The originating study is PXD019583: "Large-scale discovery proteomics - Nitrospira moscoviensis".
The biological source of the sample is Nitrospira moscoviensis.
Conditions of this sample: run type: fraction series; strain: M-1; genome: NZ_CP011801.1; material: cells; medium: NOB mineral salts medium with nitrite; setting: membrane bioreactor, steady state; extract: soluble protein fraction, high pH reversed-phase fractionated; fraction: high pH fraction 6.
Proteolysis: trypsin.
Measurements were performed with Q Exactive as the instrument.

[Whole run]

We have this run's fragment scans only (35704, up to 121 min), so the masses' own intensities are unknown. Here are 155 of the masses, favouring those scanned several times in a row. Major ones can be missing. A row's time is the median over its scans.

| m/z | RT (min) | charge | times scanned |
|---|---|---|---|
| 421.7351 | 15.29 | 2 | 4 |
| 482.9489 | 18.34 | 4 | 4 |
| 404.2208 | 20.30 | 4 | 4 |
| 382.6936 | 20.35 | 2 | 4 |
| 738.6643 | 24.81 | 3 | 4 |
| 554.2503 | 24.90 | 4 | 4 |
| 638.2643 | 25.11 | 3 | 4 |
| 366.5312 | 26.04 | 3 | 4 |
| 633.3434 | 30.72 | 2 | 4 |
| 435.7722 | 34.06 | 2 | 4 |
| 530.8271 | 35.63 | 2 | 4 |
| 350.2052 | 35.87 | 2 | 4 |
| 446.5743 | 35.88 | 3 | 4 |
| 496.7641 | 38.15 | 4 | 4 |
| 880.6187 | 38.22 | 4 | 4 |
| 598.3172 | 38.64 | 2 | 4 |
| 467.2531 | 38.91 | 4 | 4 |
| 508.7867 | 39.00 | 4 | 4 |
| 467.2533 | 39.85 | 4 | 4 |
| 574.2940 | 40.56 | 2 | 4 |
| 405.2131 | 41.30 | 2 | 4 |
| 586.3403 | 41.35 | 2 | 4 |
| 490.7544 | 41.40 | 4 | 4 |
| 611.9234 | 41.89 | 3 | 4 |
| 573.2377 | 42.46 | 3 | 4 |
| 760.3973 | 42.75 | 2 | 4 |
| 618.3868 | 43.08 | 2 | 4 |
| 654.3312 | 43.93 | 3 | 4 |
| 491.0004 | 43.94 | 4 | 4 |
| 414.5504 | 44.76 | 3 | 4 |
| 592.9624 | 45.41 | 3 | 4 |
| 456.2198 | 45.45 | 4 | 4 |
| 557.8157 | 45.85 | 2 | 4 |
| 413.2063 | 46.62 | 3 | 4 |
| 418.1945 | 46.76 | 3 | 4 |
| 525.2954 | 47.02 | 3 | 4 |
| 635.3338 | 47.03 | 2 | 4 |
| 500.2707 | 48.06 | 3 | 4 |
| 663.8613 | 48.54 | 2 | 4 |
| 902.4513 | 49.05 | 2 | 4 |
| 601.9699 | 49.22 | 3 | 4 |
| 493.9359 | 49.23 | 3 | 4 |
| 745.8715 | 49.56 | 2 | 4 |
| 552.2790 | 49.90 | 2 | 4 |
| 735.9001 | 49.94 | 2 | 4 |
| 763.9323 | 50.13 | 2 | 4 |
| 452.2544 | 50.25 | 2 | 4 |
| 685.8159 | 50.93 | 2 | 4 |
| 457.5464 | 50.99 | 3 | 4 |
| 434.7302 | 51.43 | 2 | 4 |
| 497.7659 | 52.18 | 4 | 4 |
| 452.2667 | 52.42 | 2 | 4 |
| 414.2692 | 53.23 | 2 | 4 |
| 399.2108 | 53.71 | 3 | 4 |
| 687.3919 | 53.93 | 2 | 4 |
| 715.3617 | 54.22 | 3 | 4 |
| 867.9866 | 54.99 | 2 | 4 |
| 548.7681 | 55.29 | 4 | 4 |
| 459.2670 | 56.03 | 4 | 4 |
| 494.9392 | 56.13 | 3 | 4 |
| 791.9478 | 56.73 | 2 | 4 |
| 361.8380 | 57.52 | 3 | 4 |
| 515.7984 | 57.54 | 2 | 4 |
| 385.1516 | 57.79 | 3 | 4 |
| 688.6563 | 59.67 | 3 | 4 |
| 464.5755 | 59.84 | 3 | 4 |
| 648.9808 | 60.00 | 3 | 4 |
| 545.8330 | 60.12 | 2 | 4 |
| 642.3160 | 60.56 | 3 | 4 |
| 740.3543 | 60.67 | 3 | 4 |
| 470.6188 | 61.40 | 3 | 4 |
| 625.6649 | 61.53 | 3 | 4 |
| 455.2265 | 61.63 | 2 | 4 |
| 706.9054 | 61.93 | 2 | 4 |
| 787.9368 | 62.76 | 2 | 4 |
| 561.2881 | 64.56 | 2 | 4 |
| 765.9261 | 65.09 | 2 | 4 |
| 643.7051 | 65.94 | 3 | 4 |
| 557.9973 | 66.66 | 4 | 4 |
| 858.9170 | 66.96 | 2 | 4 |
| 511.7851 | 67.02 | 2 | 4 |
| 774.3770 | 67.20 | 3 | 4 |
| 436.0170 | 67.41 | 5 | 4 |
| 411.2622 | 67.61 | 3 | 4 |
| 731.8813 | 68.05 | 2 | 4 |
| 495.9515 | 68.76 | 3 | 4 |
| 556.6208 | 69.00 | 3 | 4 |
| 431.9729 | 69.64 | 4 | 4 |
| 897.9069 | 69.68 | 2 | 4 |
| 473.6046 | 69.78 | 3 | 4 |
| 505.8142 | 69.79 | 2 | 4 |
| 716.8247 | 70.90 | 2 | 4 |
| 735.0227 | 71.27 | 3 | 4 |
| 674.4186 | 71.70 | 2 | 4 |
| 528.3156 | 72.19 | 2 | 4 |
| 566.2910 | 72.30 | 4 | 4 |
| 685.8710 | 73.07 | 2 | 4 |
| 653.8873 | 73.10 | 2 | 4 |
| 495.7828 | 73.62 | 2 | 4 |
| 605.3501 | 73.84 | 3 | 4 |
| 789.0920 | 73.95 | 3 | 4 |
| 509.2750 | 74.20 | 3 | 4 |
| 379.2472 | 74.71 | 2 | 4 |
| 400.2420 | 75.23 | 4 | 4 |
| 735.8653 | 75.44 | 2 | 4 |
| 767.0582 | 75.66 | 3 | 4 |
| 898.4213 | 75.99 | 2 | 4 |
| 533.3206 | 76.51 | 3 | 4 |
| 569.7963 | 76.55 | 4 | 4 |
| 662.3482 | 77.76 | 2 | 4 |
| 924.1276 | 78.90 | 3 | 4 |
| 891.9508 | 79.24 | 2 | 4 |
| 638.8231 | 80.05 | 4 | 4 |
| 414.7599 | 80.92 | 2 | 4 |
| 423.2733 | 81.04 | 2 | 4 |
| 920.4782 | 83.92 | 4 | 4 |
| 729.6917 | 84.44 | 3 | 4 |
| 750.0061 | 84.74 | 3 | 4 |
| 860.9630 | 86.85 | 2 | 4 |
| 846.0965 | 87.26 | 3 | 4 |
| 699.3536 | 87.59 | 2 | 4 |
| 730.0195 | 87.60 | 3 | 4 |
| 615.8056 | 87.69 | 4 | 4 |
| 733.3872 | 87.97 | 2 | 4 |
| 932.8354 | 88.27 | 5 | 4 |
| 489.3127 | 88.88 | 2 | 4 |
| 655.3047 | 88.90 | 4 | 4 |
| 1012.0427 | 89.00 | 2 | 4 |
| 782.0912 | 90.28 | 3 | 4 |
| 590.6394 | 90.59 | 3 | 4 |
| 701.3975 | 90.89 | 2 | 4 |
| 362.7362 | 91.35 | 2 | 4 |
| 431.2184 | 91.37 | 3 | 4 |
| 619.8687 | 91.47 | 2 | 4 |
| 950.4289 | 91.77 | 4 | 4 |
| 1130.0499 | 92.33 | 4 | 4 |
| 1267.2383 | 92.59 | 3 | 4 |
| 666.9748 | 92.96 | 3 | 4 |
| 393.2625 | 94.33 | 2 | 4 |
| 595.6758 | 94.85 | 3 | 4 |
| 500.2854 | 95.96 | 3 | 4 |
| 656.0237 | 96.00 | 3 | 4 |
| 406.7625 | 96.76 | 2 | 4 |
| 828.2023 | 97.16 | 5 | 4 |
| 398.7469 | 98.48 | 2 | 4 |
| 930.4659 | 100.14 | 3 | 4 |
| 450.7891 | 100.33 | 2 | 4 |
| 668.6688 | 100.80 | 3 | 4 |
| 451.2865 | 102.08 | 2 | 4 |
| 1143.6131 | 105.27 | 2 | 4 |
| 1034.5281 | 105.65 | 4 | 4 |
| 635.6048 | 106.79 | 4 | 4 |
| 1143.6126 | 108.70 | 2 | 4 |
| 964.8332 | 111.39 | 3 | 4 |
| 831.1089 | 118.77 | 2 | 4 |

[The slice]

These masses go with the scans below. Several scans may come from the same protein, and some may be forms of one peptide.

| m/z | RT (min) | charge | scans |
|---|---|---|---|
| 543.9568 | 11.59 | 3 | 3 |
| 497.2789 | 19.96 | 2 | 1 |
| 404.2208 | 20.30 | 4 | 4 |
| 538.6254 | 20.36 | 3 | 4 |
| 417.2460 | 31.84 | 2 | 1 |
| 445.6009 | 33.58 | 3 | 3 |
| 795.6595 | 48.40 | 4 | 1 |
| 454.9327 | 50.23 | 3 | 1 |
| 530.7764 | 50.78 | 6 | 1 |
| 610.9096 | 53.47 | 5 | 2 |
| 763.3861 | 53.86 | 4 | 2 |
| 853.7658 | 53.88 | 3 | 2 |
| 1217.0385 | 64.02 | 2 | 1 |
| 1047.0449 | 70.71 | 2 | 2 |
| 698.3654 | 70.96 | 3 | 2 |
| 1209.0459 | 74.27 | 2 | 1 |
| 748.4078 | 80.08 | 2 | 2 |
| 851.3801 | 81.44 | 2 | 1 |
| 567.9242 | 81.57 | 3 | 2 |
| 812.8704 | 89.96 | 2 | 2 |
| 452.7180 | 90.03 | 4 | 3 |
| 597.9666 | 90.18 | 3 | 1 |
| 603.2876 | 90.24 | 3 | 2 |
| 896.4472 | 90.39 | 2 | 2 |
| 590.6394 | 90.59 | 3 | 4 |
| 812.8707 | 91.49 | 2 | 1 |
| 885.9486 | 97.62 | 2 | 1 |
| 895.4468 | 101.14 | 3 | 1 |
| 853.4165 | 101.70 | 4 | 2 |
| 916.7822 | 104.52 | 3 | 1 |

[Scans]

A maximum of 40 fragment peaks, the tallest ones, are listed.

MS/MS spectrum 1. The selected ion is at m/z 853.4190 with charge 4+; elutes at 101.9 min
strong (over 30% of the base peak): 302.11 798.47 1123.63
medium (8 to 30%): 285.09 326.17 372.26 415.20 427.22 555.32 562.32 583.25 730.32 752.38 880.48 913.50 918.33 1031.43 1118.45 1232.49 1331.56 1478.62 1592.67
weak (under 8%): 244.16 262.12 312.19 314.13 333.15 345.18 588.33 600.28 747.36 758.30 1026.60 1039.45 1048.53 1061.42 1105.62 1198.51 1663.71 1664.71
Explained peaks:
244.16 → y2
262.12 → internal NF
302.11 → b2
312.19 → internal PLT
326.17 → internal PID
333.15 → internal ANF
345.18 → internal TDK
372.26 → y3
415.20 → b3
427.22 → internal DPLT
562.32 → y10^2+
583.25 → b5-NH3
588.33 → y5
600.28 → b5
730.32 → b6-NH3
798.47 → y7
913.50 → y8
1039.45 → b18^2+
1105.62 → y10-H2O
1123.63 → y10
Likeliest peptide: WDIANFVNSLC[Carbamidomethyl]ERDADGNPLPIDPLTDKPK (fairly high, 90%)

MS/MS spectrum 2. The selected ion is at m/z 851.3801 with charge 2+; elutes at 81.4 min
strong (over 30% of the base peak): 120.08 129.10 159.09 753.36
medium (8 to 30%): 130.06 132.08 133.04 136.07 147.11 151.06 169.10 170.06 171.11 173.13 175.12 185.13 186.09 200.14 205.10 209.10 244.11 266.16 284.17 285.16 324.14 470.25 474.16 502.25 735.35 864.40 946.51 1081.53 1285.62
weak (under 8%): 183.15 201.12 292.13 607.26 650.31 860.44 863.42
Explained peaks:
120.08 → imm F
129.10 → y1-H2O
147.11 → y1
159.09 → imm W
169.10 → internal PA
173.13 → internal SI-CO
201.12 → internal SI
205.10 → internal GF
244.11 → internal WG
266.16 → y2-H2O
284.17 → y2
292.13 → internal GFS
324.14 → internal WH
470.25 → y3
474.16 → b4
607.26 → internal PADWH
735.35 → y6-H2O
753.36 → y6
863.42 → y7-H2O
864.40 → y7-NH3
1081.53 → y9
1285.62 → y11
Likeliest peptide: DDWGFSIQPADWHK (high, 99%)

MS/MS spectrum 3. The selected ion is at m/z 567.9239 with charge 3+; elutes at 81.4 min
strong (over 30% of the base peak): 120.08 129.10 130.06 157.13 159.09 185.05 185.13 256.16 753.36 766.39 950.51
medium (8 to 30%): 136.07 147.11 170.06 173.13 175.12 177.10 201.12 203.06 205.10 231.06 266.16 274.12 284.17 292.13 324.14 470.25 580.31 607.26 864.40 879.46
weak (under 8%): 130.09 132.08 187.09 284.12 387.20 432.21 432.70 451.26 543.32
Same neutral mass as scan 2, at another charge and at about the same time. Shared peaks include scan 2's y1, y2, y3 and y6.
Explained peaks:
120.08 → imm F
129.10 → y1-H2O
130.09 → y1-NH3
147.11 → y1
159.09 → imm W
203.06 → a2
231.06 → b2
266.16 → y2-H2O
274.12 → internal GFS-H2O
284.12 → internal PAD
284.17 → y2
292.13 → internal GFS
432.21 → y7-H2O^2+
432.70 → y7-NH3^2+
470.25 → y3
753.36 → y6
Likeliest peptide: DDWGFSIQPADWHK (fairly high, 90%)
Apparently also in the isolation window: ALALWELYR, charge 2, m/z 567.82; its peaks: y1 175.12, b2 185.13, b3 256.16, y3 451.26, y5 766.39, y6 879.46, y7 950.51

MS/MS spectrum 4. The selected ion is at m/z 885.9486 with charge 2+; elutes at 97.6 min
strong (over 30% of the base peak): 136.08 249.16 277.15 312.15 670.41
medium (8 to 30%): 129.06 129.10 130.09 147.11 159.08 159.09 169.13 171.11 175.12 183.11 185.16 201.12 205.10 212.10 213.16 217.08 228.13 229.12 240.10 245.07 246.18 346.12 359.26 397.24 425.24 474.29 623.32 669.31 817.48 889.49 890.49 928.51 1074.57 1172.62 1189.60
Explained peaks:
129.10 → y1-H2O
130.09 → y1-NH3
136.08 → imm Y
147.11 → y1
159.08 → internal GT
185.16 → internal IV-CO
201.12 → internal DI-CO
205.10 → internal FG
213.16 → internal IV
217.08 → internal TN[Deamidated]
229.12 → internal DI
245.07 → internal N[Deamidated]E
246.18 → y2
249.16 → a2
277.15 → b2
312.15 → internal PVD
346.12 → internal TN[Deamidated]E
359.26 → y3
425.24 → internal PVDI
474.29 → y4
670.41 → y6
817.48 → y7
928.51 → y8-NH3
1074.57 → y9
1189.60 → y10
Likeliest peptide: YLFGTN[Deamidated]EQFPVDIVK (high, 98%)

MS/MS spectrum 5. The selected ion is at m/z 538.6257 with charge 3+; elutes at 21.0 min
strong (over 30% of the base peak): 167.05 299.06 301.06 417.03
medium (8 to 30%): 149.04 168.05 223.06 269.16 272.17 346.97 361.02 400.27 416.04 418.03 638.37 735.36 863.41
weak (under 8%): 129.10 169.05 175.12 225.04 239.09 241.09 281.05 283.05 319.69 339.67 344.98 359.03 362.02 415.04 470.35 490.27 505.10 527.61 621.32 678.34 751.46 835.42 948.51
Explained peaks:
175.12 → y1
269.16 → y4^2+
272.17 → y2
319.69 → y5^2+
339.67 → b6^2+
400.27 → y3
490.27 → b4
621.32 → b5
638.37 → y5
678.34 → b6
735.36 → b7
751.46 → y6
835.42 → a8
863.41 → b8
Likeliest peptide: RYVAMGGQITHKPR (high, 99%)

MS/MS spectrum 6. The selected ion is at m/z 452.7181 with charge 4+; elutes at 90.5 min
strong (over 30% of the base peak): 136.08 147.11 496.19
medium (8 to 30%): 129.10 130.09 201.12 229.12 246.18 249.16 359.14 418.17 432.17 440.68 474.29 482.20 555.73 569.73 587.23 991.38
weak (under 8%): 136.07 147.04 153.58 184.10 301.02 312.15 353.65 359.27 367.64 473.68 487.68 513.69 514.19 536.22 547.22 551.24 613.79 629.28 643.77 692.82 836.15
Against scan 4, this peptide measures about 36.96 Da heavier. The peaks in common include that scan's y1, y2, y3 and y4.
Explained peaks:
129.10 → y1-H2O
130.09 → y1-NH3
136.08 → imm Y
147.11 → y1
246.18 → y2
249.16 → a2
312.15 → internal PVD
359.27 → y3
474.29 → y4
613.79 → y10^2+
692.82 → y12^2+
991.38 → b8
Likeliest peptide: YLFGTNEQFPVDIVK with a calcium ion in place of two protons (+37.947 Da); the site is not settled (fairly high, 90%)

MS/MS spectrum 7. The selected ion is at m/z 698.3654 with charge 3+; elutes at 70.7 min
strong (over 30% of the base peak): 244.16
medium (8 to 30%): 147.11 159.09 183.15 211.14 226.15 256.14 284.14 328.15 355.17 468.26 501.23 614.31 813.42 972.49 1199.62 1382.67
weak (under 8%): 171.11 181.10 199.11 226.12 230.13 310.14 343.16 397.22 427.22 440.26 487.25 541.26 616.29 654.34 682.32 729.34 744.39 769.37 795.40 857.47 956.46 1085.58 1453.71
Explained peaks:
147.11 → y1
159.09 → imm W
171.11 → internal PT-CO
181.10 → internal PT-H2O
183.15 → a2
199.11 → internal PT
211.14 → b2
226.15 → y2-H2O
244.16 → y2
256.14 → internal PW-CO
284.14 → internal PW
310.14 → internal PTE-H2O
328.15 → internal PTE
343.16 → internal EVN
355.17 → internal PWA
397.22 → b3
427.22 → internal PTEV
440.26 → a4
468.26 → b4
487.25 → y4
501.23 → internal KEQD
541.26 → internal PTEVN
616.29 → y5
654.34 → internal PTEVNI
682.32 → internal PWAPTE
744.39 → y6
795.40 → b7
813.42 → y14^2+
857.47 → y7
972.49 → y8
1085.58 → y9
1199.62 → y10
Likeliest peptide: LPWAPTEVNIDIKEQDPK (high, 99%)

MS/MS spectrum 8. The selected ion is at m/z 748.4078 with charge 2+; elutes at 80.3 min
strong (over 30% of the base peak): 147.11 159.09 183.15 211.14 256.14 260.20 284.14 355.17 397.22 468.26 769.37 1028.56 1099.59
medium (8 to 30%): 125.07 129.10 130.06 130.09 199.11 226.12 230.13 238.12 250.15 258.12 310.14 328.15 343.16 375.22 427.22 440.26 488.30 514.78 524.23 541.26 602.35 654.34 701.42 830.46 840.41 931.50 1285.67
Compared with scan 7, the neutral mass is about 597.27 Da lighter. Recurring here: that scan's b2, b3, b4 and y1. Moved by the same mass, divided by the ion's charge: scan 7's y7 to 260.20 (y2 here), y8 to 375.22 (y3 here), y9 to 488.30 (y4 here), y10 to 602.35 (y5 here), y14^2+ to 514.78 (y9^2+ here).
Explained peaks:
129.10 → y1-H2O
130.09 → y1-NH3
147.11 → y1
159.09 → imm W
183.15 → a2
199.11 → internal PT
211.14 → b2
230.13 → internal WA-CO
256.14 → internal PW-CO
258.12 → internal WA
260.20 → y2
284.14 → internal PW
310.14 → internal PTE-H2O
328.15 → internal PTE
343.16 → internal EVN
355.17 → internal PWA
375.22 → y3
397.22 → b3
427.22 → internal PTEV
440.26 → a4
468.26 → b4
488.30 → y4
514.78 → y9^2+
541.26 → internal PTEVN
602.35 → y5
654.34 → internal PTEVNI
701.42 → y6
830.46 → y7
931.50 → y8
1028.56 → y9
1099.59 → y10
1285.67 → y11
Likeliest peptide: LPWAPTEVNIDIK (high, 99%)

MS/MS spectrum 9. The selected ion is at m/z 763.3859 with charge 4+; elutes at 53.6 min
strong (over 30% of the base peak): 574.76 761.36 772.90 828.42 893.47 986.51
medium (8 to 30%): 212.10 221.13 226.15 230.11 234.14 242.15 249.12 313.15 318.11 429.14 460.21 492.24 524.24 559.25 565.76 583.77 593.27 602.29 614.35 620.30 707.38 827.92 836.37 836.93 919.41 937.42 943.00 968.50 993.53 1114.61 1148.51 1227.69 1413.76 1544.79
Explained peaks:
212.10 → internal TQ-H2O
221.13 → a2
226.15 → internal KP
230.11 → internal TQ
234.14 → y2
242.15 → internal LQ
249.12 → b2
318.11 → internal MAD
460.21 → b8-H2O^2+
524.24 → b9-H2O^2+
574.76 → b10-H2O^2+
583.77 → b10^2+
593.27 → y5
602.29 → b5-H2O
614.35 → y11^2+
620.30 → b5
707.38 → y13^2+
761.36 → y7
772.90 → y14^2+
827.92 → y15-H2O^2+
828.42 → y15-NH3^2+
836.37 → b7
836.93 → y15^2+
893.47 → y16^2+
919.41 → b8-H2O
937.42 → b8
943.00 → y17^2+
986.51 → y9
993.53 → y18^2+
1114.61 → y10
1148.51 → b10-H2O
1227.69 → y11
1413.76 → y13
1544.79 → y14
Likeliest peptide: FTDKQSETQTVLQMADLKPKPATEESK (high, 99%)

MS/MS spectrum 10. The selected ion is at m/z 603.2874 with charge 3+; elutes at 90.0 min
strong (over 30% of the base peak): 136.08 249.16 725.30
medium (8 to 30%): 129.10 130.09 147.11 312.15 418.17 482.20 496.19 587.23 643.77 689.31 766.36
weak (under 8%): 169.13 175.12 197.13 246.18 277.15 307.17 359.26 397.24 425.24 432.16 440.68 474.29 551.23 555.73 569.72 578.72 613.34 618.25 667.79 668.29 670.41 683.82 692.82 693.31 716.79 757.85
Same neutral mass as scan 6, in a different charge state and at about the same time. Recurring here: scan 6's y1, y2, y3, y4 and y12^2+.
Explained peaks:
129.10 → y1-H2O
130.09 → y1-NH3
136.08 → imm Y
147.11 → y1
169.13 → internal PV-CO
197.13 → internal PV
246.18 → y2
249.16 → a2
277.15 → b2
312.15 → internal PVD
359.26 → y3
425.24 → internal PVDI
474.29 → y4
670.41 → y6
683.82 → y12-H2O^2+
692.82 → y12^2+
766.36 → y13^2+
Likeliest peptide: YLFGTNEQFPVDIVK and a calcium ion in place of two protons (+37.947 Da), position not fixed by the fragments (fairly high, 90%)

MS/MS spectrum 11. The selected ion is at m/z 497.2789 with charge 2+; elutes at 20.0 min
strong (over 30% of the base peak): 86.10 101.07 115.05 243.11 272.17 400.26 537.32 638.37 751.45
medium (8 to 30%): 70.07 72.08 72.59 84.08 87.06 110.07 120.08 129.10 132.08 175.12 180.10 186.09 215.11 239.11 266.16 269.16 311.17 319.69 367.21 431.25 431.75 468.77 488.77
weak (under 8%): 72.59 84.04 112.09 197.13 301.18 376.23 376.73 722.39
Relative to scan 5, this peptide measures about 620.31 Da lighter. The peaks in common include that scan's y1, y2, y3, y4^2+, y5, y5^2+ and y6. Moved by the same mass: that scan's b7 to 115.05 (b2 here), b8 to 243.11 (b3 here).
Explained peaks:
70.07 → imm P
84.04 → imm Q-NH3
84.08 → imm K-NH3
86.10 → imm L/I
87.06 → a2
101.07 → imm Q
110.07 → imm H
112.09 → imm R-NH3
115.05 → b2
175.12 → y1
186.09 → internal GQ
215.11 → a3
239.11 → internal TH
243.11 → b3
266.16 → internal HK
269.16 → y4^2+
272.17 → y2
319.69 → y5^2+
367.21 → internal THK
376.23 → y6^2+
400.26 → y3
431.25 → y7-H2O^2+
431.75 → y7-NH3^2+
468.77 → y8^2+
488.77 → precursor-NH3^2+
537.32 → y4
638.37 → y5
722.39 → b7
751.45 → y6
Likeliest peptide: GGQITHKPR (high, 99%)

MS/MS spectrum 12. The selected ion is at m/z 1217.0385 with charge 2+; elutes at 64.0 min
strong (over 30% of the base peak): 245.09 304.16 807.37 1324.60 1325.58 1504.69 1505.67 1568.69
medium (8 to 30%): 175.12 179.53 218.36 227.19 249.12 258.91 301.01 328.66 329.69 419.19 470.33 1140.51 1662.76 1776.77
Explained peaks:
175.12 → y1
245.09 → internal PM[Oxidation]
249.12 → b2
304.16 → y2
419.19 → y3
807.37 → y7
1140.51 → y10
1324.60 → y12
1504.69 → y14-CH4SO
1568.69 → y14
1662.76 → y16-CH4SO
Likeliest peptide: TFSTGVNGTPM[Oxidation]PSFADSTTVDER (fairly high, 90%)

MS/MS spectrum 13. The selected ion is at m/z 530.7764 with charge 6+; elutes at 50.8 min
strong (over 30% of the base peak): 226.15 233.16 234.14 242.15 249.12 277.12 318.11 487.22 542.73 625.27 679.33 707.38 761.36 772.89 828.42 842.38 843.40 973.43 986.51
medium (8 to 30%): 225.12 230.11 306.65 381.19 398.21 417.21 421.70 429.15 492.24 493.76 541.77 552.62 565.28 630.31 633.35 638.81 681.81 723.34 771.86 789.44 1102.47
Explained peaks:
234.14 → y2
318.11 → internal MAD
381.19 → y7^2+
492.24 → b4
493.76 → y9^2+
638.81 → b11-H2O^2+
707.38 → y13^2+
761.36 → y7
772.89 → y14^2+
828.42 → y15-NH3^2+
986.51 → y9
Likeliest peptide: KFTDKQSETQTVLQMADLKPKPATEESK with an M+1 precursor (low, 60%)

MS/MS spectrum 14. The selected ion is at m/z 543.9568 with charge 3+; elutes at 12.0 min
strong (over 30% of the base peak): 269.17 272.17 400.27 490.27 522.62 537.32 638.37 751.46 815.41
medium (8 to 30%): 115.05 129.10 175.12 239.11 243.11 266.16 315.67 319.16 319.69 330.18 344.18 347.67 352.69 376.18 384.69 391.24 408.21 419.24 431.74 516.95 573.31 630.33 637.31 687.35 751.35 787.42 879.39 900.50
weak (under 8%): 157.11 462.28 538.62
Compared with scan 5, the neutral mass is about 15.99 Da heavier. The peaks in common include that scan's b4, y1, y2, y3, y4^2+, y5 and y5^2+. Moved by the same mass, divided by the ion's charge: scan 5's b5 to 637.31, b6^2+ to 347.67, b7 to 751.35.
Explained peaks:
115.05 → internal GG
157.11 → y1-H2O
175.12 → y1
239.11 → internal TH
243.11 → internal GGQ
266.16 → internal HK
269.17 → y4^2+
272.17 → y2
319.16 → b5^2+
319.69 → y5^2+
347.67 → b6^2+
376.18 → b7^2+
391.24 → a3
400.27 → y3
419.24 → b3
431.74 → y7-NH3^2+
462.28 → a4
490.27 → b4
522.62 → precursor-CH4SO^3+
537.32 → y4
573.31 → b5-CH4SO
630.33 → b6-CH4SO
637.31 → b5
638.37 → y5
687.35 → b7-CH4SO
751.35 → b7
815.41 → b8-CH4SO
Likeliest peptide: RYVAM[Oxidation]GGQITHKPR (high, 99%)

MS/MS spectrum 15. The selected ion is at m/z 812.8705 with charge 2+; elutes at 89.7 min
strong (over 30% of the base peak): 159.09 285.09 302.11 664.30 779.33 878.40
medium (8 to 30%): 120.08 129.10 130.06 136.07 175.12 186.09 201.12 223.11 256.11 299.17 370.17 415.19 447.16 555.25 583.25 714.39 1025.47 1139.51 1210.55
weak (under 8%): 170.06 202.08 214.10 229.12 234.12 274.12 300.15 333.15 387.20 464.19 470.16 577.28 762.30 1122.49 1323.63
Explained peaks:
120.08 → imm F
159.09 → imm W
175.12 → y1
186.09 → internal AN
201.12 → internal SL
229.12 → internal DI
274.12 → a2
299.17 → internal IAN
300.15 → internal DIA
302.11 → b2
333.15 → internal ANF
387.20 → a3
415.19 → b3
447.16 → y3-NH3
464.19 → y3
577.28 → y4
583.25 → b5-NH3
664.30 → y5
762.30 → y6-NH3
779.33 → y6
878.40 → y7
1025.47 → y8
1122.49 → y9-NH3
1139.51 → y9
1210.55 → y10
1323.63 → y11
Likeliest peptide: WDIANFVN[Deamidated]SLC[Carbamidomethyl]ER (high, 99%)

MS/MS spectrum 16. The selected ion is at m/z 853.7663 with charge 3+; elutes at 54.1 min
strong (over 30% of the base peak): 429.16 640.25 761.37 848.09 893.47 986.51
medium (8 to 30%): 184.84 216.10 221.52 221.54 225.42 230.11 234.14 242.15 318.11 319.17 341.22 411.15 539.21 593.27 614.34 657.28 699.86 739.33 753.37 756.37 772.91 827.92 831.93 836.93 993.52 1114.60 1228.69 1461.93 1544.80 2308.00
Compared with scan 9, this peptide measures about 491.24 Da lighter. Shared peaks include scan 9's y9, y10, y11^2+, y14, y14^2+, y15^2+, y16^2+ and y18^2+.
Explained peaks:
216.10 → b2
230.11 → internal TQ
234.14 → y2
242.15 → internal LQ
341.22 → internal VLQ
429.16 → b4-NH3
593.27 → y5
614.34 → y11^2+
657.28 → b6-H2O
756.37 → b7-H2O
761.37 → y7
772.91 → y14^2+
827.92 → y15-H2O^2+
836.93 → y15^2+
848.09 → precursor-NH3^3+
893.47 → y16^2+
986.51 → y9
993.52 → y18^2+
1114.60 → y10
1544.80 → y14
Likeliest peptide: QSETQTVLQMADLKPKPATEESK (fairly high, 90%)

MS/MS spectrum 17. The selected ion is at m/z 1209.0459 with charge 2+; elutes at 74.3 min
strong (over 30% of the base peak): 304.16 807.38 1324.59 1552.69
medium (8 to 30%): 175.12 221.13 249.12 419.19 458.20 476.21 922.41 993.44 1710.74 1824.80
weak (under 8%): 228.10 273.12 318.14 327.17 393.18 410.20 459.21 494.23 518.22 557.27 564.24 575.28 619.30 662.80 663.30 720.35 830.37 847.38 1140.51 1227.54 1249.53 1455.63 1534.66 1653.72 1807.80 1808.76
Against scan 12, this peptide measures about 15.99 Da lighter. Recurring here: that scan's b2, y1, y2, y3, y7, y10 and y12. Moved by the same mass: scan 12's y14 to 1552.69.
Explained peaks:
175.12 → y1
221.13 → a2
249.12 → b2
273.12 → internal NGT
304.16 → y2
318.14 → b3-H2O
393.18 → internal FSTG
419.19 → y3
476.21 → b5-H2O
494.23 → b5
518.22 → internal PSFAD
575.28 → b6-H2O
619.30 → y5
662.80 → y12^2+
663.30 → y12^2+ iso1
720.35 → y6
807.38 → y7
922.41 → y8
993.44 → y9
1140.51 → y10
1227.54 → y11
1324.59 → y12
1455.63 → y13
1534.66 → y14-H2O
1552.69 → y14
1653.72 → y15
1710.74 → y16
1824.80 → y17
Likeliest peptide: TFSTGVNGTPMPSFADSTTVDER (high, 99%)

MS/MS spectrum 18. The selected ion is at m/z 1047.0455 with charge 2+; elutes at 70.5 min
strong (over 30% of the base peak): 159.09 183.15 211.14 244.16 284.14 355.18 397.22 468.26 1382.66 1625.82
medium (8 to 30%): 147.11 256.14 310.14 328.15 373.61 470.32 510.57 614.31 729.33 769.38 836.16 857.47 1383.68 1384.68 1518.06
The same neutral mass as scan 7, at another charge and at about the same time. Recurring here: that scan's b2, b3, b4, y1, y2 and y7.
Explained peaks:
147.11 → y1
159.09 → imm W
183.15 → a2
211.14 → b2
244.16 → y2
256.14 → internal PW-CO
284.14 → internal PW
310.14 → internal PTE-H2O
328.15 → internal PTE
355.18 → internal PWA
397.22 → b3
468.26 → b4
857.47 → y7
1625.82 → y14
Likeliest peptide: LPWAPTEVNIDIKEQDPK (fairly high, 90%)

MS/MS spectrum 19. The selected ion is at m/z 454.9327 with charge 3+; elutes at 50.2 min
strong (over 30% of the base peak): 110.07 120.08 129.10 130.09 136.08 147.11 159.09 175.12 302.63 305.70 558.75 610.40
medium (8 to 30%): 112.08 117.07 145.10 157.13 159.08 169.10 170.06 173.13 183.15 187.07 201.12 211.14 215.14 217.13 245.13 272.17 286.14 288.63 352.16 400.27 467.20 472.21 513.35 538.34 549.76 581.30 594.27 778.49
Explained peaks:
159.09 → imm W
175.12 → y1
272.17 → y2
305.70 → y5^2+
400.27 → y3
472.21 → b3
513.35 → y4
610.40 → y5
778.49 → y7
Likeliest peptide: WK[Formyl]ELPAPIKPR (low, 60%) / [Formyl]-WKELPAPIKPR (very low, 25%)
Localization is not certain.

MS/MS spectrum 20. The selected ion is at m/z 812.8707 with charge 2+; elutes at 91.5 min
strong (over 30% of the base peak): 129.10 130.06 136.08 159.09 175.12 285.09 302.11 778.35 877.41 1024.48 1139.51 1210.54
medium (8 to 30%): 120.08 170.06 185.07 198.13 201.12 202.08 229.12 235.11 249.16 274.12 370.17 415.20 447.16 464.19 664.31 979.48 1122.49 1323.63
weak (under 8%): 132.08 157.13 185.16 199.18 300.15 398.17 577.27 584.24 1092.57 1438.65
Same precursor as scan 15, but 2 min later. A modification may sit on another residue here, which would move the fragments between the two sites. Shared peaks include scan 15's b3, y1, y3, y4, y5, y9, y10 and y11.
Explained peaks:
120.08 → imm F
159.09 → imm W
175.12 → y1
201.12 → internal SL
229.12 → internal DI
274.12 → a2
300.15 → internal DIA
302.11 → b2
415.20 → b3
447.16 → y3-NH3
464.19 → y3
577.27 → y4
584.24 → b5-NH3
664.31 → y5
778.35 → y6
877.41 → y7
1024.48 → y8
1122.49 → y9-NH3
1139.51 → y9
1210.54 → y10
1323.63 → y11
1438.65 → y12
Likeliest peptide: WDIAN[Deamidated]FVNSLC[Carbamidomethyl]ER (high, 99%)

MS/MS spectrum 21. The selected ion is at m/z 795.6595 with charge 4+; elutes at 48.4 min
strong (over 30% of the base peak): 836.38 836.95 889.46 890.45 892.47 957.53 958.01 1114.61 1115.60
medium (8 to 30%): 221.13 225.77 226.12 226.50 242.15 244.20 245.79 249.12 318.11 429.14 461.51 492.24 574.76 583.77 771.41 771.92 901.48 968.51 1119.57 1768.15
Explained peaks:
221.13 → a2
242.15 → internal LQ
249.12 → b2
318.11 → internal MAD
492.24 → b4
574.76 → b10-H2O^2+
583.77 → b10^2+
836.38 → b7
836.95 → y15^2+
889.46 → y8
892.47 → y16-NH3^2+
957.53 → y17^2+
1114.61 → y10
Likeliest peptide: FTDKQSETQTVLQMADLKPKPATEESKK with an M+1 precursor (fairly high, 85%) / FTDKQSETQTVLQ[Deamidated]MADLKPKPATEESKK (very low, 5%)
A deamidated peptide is hard to tell from a heavier isotope of the unmodified one.

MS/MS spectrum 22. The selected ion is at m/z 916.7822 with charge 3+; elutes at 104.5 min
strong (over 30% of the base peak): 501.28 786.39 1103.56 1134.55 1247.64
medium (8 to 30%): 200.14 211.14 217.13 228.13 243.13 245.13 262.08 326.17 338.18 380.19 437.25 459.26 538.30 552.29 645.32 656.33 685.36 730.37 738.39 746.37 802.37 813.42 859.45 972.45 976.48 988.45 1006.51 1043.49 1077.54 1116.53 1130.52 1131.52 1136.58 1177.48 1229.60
Explained peaks: none
Likeliest peptide: no reliable match

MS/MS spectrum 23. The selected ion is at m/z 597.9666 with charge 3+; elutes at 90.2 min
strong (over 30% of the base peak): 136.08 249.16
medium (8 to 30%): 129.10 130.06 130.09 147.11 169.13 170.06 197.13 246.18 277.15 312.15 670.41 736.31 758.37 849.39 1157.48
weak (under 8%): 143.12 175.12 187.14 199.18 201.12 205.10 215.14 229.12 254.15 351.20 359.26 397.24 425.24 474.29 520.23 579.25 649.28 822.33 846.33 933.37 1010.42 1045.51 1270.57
Explained peaks:
129.10 → y1-H2O
130.09 → y1-NH3
136.08 → imm Y
147.11 → y1
169.13 → internal PV-CO
197.13 → internal PV
201.12 → internal DI-CO
205.10 → internal FG
229.12 → internal DI
246.18 → y2
249.16 → a2
277.15 → b2
312.15 → internal PVD
359.26 → y3
425.24 → internal PVDI
474.29 → y4
670.41 → y6
758.37 → y13^2+
Likeliest peptide: YLFGTNEQFPVDIVK, carrying a sodium ion in place of a proton (+21.982 Da) at an undetermined site (low, 40%)

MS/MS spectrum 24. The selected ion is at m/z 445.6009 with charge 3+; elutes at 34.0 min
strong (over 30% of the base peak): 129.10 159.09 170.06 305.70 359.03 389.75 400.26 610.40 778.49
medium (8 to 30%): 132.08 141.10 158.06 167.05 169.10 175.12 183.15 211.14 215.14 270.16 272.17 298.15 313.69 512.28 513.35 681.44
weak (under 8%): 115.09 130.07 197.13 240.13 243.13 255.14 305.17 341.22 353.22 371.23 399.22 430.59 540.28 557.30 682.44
Explained peaks:
141.10 → internal PA-CO
159.09 → imm W
169.10 → internal PA
175.12 → y1
183.15 → internal LP-CO
211.14 → internal LP
215.14 → internal EL-CO
243.13 → internal EL
255.14 → y2-NH3
272.17 → y2
298.15 → b2-NH3
305.70 → y5^2+
341.22 → y6^2+
353.22 → internal KEL-H2O
371.23 → internal KEL
389.75 → y7^2+
400.26 → y3
513.35 → y4
540.28 → b4-NH3
557.30 → b4
610.40 → y5
681.44 → y6
778.49 → y7
Likeliest peptide: WKELPAPIKPR (high, 99%)

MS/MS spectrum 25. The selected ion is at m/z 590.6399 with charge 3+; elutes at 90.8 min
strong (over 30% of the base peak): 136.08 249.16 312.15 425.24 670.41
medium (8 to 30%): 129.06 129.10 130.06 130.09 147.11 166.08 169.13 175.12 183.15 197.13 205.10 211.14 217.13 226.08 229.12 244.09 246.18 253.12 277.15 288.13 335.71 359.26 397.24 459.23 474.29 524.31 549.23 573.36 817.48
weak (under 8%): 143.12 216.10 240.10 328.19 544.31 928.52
Against scan 4, the neutral mass is about 0.98 Da lighter. Recurring here: scan 4's b2, y1, y2, y3, y4, y6 and y7.
Explained peaks:
129.10 → y1-H2O
130.09 → y1-NH3
136.08 → imm Y
147.11 → y1
169.13 → internal PV-CO
197.13 → internal PV
205.10 → internal FG
216.10 → internal TN
226.08 → internal NE-H2O
229.12 → internal DI
244.09 → internal NE
246.18 → y2
249.16 → a2
277.15 → b2
312.15 → internal PVD
328.19 → internal VDI
335.71 → y6^2+
359.26 → y3
425.24 → internal PVDI
459.23 → internal FPVD
474.29 → y4
524.31 → internal PVDIV
573.36 → y5
670.41 → y6
817.48 → y7
928.52 → y8-NH3
Likeliest peptide: YLFGTNEQFPVDIVK (high, 99%)

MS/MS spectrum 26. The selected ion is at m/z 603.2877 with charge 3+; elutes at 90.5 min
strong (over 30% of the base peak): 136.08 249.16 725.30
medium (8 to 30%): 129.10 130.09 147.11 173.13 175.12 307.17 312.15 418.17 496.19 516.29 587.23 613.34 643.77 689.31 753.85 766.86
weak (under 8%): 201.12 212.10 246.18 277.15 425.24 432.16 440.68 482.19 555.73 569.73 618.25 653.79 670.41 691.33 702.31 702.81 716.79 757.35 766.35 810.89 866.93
Explained peaks:
129.10 → y1-H2O
130.09 → y1-NH3
136.08 → imm Y
147.11 → y1
246.18 → y2
249.16 → a2
277.15 → b2
312.15 → internal PVD
425.24 → internal PVDI
670.41 → y6
757.35 → y13-H2O^2+
766.35 → y13^2+
766.86 → y13^2+ iso1
Likeliest peptide: YLFGTNEQFPVDIVK and a calcium ion in place of two protons (+37.947 Da), position not fixed by the fragments (low, 40%)

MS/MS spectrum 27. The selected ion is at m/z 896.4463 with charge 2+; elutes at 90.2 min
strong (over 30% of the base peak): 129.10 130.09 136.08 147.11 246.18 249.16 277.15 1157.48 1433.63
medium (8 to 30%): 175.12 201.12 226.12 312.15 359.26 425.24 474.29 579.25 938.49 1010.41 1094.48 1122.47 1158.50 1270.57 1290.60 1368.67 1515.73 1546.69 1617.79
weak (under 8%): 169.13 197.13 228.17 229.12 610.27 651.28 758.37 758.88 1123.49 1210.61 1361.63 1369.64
Relative to scan 25, this peptide measures about 21.98 Da heavier. Recurring here: that scan's b2, y1, y2, y3 and y4.
Explained peaks:
129.10 → y1-H2O
130.09 → y1-NH3
136.08 → imm Y
147.11 → y1
169.13 → internal PV-CO
197.13 → internal PV
201.12 → internal DI-CO
228.17 → y2-H2O
229.12 → internal DI
246.18 → y2
249.16 → a2
277.15 → b2
312.15 → internal PVD
359.26 → y3
425.24 → internal PVDI
474.29 → y4
758.37 → y13^2+
758.88 → y13^2+ iso1
1094.48 → a9
1122.47 → b9
1210.61 → y10
1368.67 → y12
1433.63 → b12
1515.73 → y13
1546.69 → b13
Likeliest peptide: YLFGTNEQFPVDIVK with a sodium ion in place of a proton (+21.982 Da); the site is not settled (fairly high, 90%)

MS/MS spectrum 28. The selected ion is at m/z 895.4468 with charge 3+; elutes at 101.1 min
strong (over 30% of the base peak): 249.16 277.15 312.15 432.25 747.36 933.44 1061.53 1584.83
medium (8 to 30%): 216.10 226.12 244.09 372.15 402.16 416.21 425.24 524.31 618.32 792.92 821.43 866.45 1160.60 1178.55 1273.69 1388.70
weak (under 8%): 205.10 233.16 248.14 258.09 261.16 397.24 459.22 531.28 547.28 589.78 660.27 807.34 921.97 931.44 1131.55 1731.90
Compared with scan 25, the neutral mass is about 914.42 Da heavier. The peaks in common include that scan's b2. Moved by the same mass: scan 25's y1 to 1061.53 (y9 here), y2 to 1160.60 (y10 here), y3 to 1273.69 (y11 here), y4 to 1388.70 (y12 here), y6 to 1584.83 (y14 here).
Explained peaks:
205.10 → internal FG
216.10 → internal TN
233.16 → internal LF-CO
244.09 → internal NE
249.16 → a2
261.16 → internal LF
277.15 → b2
312.15 → internal PVD
372.15 → internal NEQ
402.16 → internal GTNE
425.24 → internal PVDI
432.25 → y4
459.22 → internal FPVD
524.31 → internal PVDIV
531.28 → y9^2+
547.28 → y5
618.32 → y6
747.36 → y7
792.92 → y14^2+
866.45 → y15^2+
921.97 → y16-NH3^2+
933.44 → y8
1061.53 → y9
1160.60 → y10
1273.69 → y11
1388.70 → y12
1584.83 → y14
1731.90 → y15
Likeliest peptide: YLFGTNEQFPVDIVKWEADGSIR (high, 99%)

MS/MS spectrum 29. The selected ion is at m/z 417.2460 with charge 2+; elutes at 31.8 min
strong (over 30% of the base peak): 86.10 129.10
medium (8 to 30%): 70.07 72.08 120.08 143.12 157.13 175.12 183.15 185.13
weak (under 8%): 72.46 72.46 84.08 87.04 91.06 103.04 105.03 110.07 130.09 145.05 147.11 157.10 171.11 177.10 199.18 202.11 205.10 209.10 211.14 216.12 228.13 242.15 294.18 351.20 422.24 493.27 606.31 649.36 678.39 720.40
Explained peaks:
72.08 → imm V
84.08 → imm K-NH3
86.10 → imm L/I
120.08 → imm F
129.10 → y1-H2O
130.09 → y1-NH3
143.12 → internal VA-CO
147.11 → y1
157.10 → internal GV
157.13 → a2
171.11 → internal VA
177.10 → internal GF-CO
185.13 → b2
205.10 → internal GF
228.13 → internal AGV
242.15 → b3
294.18 → y2
351.20 → y3
422.24 → y4
493.27 → y5
649.36 → y7
720.40 → y8
Likeliest peptide: LAGVAAGFK (high, 99%)

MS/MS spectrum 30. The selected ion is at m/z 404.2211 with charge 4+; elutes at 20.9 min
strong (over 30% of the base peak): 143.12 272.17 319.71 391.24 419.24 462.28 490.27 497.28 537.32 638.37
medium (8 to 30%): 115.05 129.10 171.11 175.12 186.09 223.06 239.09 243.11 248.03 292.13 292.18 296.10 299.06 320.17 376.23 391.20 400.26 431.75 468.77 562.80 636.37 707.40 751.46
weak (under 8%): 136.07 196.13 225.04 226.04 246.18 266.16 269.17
The same neutral mass as scan 5, at another charge and at about the same time. The peaks in common include that scan's b4, y1, y2, y3, y4^2+, y5 and y6.
Explained peaks:
115.05 → internal GG
136.07 → imm Y
143.12 → internal VA-CO
171.11 → internal VA
175.12 → y1
186.09 → internal GQ
243.11 → internal GGQ
266.16 → internal HK
269.17 → y4^2+
272.17 → y2
292.18 → a2
320.17 → b2
376.23 → y6^2+
391.24 → a3
400.26 → y3
419.24 → b3
431.75 → y7-NH3^2+
462.28 → a4
468.77 → y8^2+
490.27 → b4
497.28 → y9^2+
562.80 → y10^2+
638.37 → y5
751.46 → y6
Likeliest peptide: RYVAMGGQITHKPR (high, 99%)

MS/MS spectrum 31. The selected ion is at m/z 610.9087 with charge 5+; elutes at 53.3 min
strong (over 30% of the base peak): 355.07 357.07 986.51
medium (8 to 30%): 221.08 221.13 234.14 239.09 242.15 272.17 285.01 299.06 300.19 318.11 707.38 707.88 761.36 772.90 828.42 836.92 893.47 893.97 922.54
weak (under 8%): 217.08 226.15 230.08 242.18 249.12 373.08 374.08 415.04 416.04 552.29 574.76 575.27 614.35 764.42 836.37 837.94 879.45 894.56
The same neutral mass as scan 9, in a different charge state and at about the same time. Recurring here: that scan's y2, y7, y9, y11^2+, y13^2+, y14^2+, y15^2+ and y16^2+.
Explained peaks:
221.13 → a2
234.14 → y2
249.12 → b2
574.76 → b10-H2O^2+
575.27 → y5-H2O
614.35 → y11^2+
707.38 → y13^2+
707.88 → y13^2+ iso1
761.36 → y7
772.90 → y14^2+
828.42 → y15-NH3^2+
836.37 → b7
836.92 → y15^2+
893.47 → y16^2+
893.97 → y16^2+ iso1
986.51 → y9
Likeliest peptide: FTDKQSETQTVLQMADLKPKPATEESK (fairly high, 90%)

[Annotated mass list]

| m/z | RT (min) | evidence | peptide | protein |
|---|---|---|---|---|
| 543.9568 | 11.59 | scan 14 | RYVAM[Oxidation]GGQITHKPR | Putative Nitrite oxidoreductase, cytochrome c containing membrane subunit (A0A0K2GHE3) |
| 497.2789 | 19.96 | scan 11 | GGQITHKPR | Putative Nitrite oxidoreductase, cytochrome c containing membrane subunit (A0A0K2GHE3) |
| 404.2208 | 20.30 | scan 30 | RYVAMGGQITHKPR | Putative Nitrite oxidoreductase, cytochrome c containing membrane subunit (A0A0K2GHE3) |
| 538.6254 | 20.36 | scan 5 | RYVAMGGQITHKPR | Putative Nitrite oxidoreductase, cytochrome c containing membrane subunit (A0A0K2GHE3) |
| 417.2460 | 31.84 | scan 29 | LAGVAAGFK | DUF948 domain-containing protein (A0A0K2GFT8) |
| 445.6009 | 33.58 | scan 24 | WKELPAPIKPR | Putative Nitrite oxidoreductase, cytochrome c containing membrane subunit (A0A0K2GHE3) |
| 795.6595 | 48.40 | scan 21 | FTDKQSETQTVLQMADLKPKPATEESKK with an M+1 precursor | Putative Nitrite oxidoreductase, cytochrome c containing membrane subunit (A0A0K2GHE3) |
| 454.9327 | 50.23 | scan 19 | WK[Formyl]ELPAPIKPR (site uncertain) | Putative Nitrite oxidoreductase, cytochrome c containing membrane subunit (A0A0K2GHE3) |
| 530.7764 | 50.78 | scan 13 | KFTDKQSETQTVLQMADLKPKPATEESK with an M+1 precursor (uncertain) | Putative Nitrite oxidoreductase, cytochrome c containing membrane subunit (A0A0K2GHE3), if the peptide is right |
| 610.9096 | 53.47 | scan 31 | FTDKQSETQTVLQMADLKPKPATEESK | Putative Nitrite oxidoreductase, cytochrome c containing membrane subunit (A0A0K2GHE3) |
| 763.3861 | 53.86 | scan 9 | FTDKQSETQTVLQMADLKPKPATEESK | Putative Nitrite oxidoreductase, cytochrome c containing membrane subunit (A0A0K2GHE3) |
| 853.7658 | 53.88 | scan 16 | QSETQTVLQMADLKPKPATEESK | Putative Nitrite oxidoreductase, cytochrome c containing membrane subunit (A0A0K2GHE3) |
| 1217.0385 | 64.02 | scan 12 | TFSTGVNGTPM[Oxidation]PSFADSTTVDER | Putative Nitrite oxidoreductase, cytochrome c containing membrane subunit (A0A0K2GHE3) |
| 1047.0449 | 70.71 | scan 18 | LPWAPTEVNIDIKEQDPK | Putative Nitrite oxidoreductase, cytochrome c containing membrane subunit (A0A0K2GHE3) |
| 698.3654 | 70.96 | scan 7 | LPWAPTEVNIDIKEQDPK | Putative Nitrite oxidoreductase, cytochrome c containing membrane subunit (A0A0K2GHE3) |
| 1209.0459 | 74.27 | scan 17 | TFSTGVNGTPMPSFADSTTVDER | Putative Nitrite oxidoreductase, cytochrome c containing membrane subunit (A0A0K2GHE3) |
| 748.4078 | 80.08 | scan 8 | LPWAPTEVNIDIK | Putative Nitrite oxidoreductase, cytochrome c containing membrane subunit (A0A0K2GHE3) |
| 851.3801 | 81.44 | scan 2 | DDWGFSIQPADWHK | Putative Nitrite oxidoreductase, cytochrome c containing membrane subunit (A0A0K2GHE3) |
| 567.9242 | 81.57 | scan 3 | DDWGFSIQPADWHK | Putative Nitrite oxidoreductase, cytochrome c containing membrane subunit (A0A0K2GHE3) |
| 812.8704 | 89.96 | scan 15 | WDIANFVN[Deamidated]SLC[Carbamidomethyl]ER | Putative Nitrite oxidoreductase, cytochrome c containing membrane subunit (A0A0K2GHE3) |
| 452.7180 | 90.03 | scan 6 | YLFGTNEQFPVDIVK + a calcium ion in place of two protons (+37.947 Da) (site open) | Putative Nitrite oxidoreductase, cytochrome c containing membrane subunit (A0A0K2GHE3) |
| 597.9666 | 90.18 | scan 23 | YLFGTNEQFPVDIVK with a sodium ion in place of a proton (+21.982 Da) (unlocalised) (only a guess) | Putative Nitrite oxidoreductase, cytochrome c containing membrane subunit (A0A0K2GHE3), if the peptide is right |
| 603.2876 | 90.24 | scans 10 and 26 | YLFGTNEQFPVDIVK plus a calcium ion in place of two protons (+37.947 Da), site not determined | Putative Nitrite oxidoreductase, cytochrome c containing membrane subunit (A0A0K2GHE3) |
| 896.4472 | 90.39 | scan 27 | YLFGTNEQFPVDIVK plus a sodium ion in place of a proton (+21.982 Da), site not determined | Putative Nitrite oxidoreductase, cytochrome c containing membrane subunit (A0A0K2GHE3) |
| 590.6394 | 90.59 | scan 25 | YLFGTNEQFPVDIVK | Putative Nitrite oxidoreductase, cytochrome c containing membrane subunit (A0A0K2GHE3) |
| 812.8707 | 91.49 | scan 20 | WDIAN[Deamidated]FVNSLC[Carbamidomethyl]ER | Putative Nitrite oxidoreductase, cytochrome c containing membrane subunit (A0A0K2GHE3) |
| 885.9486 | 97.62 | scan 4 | YLFGTN[Deamidated]EQFPVDIVK | Putative Nitrite oxidoreductase, cytochrome c containing membrane subunit (A0A0K2GHE3) |
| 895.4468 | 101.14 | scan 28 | YLFGTNEQFPVDIVKWEADGSIR | Putative Nitrite oxidoreductase, cytochrome c containing membrane subunit (A0A0K2GHE3) |
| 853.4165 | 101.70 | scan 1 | WDIANFVNSLC[Carbamidomethyl]ERDADGNPLPIDPLTDKPK | Putative Nitrite oxidoreductase, cytochrome c containing membrane subunit (A0A0K2GHE3) |
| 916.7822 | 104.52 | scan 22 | unknown | - |

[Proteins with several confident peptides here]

- Scans 1, 2, 3, 4, 5, 6, 7, 8, 9, 10, 11, 12, 14, 15, 16, 17, 18, 19, 20, 21, 24, 25, 27, 28, 30 and 31: 14 peptides of Putative Nitrite oxidoreductase, cytochrome c containing membrane subunit (NITMOv2_3640, A0A0K2GHE3). These scans cover residues 162-189, 219-232, 252-304, 333-346, 384-401 and 430-463 of its 591 residues. Scans 13, 23 and 26 may belong here too.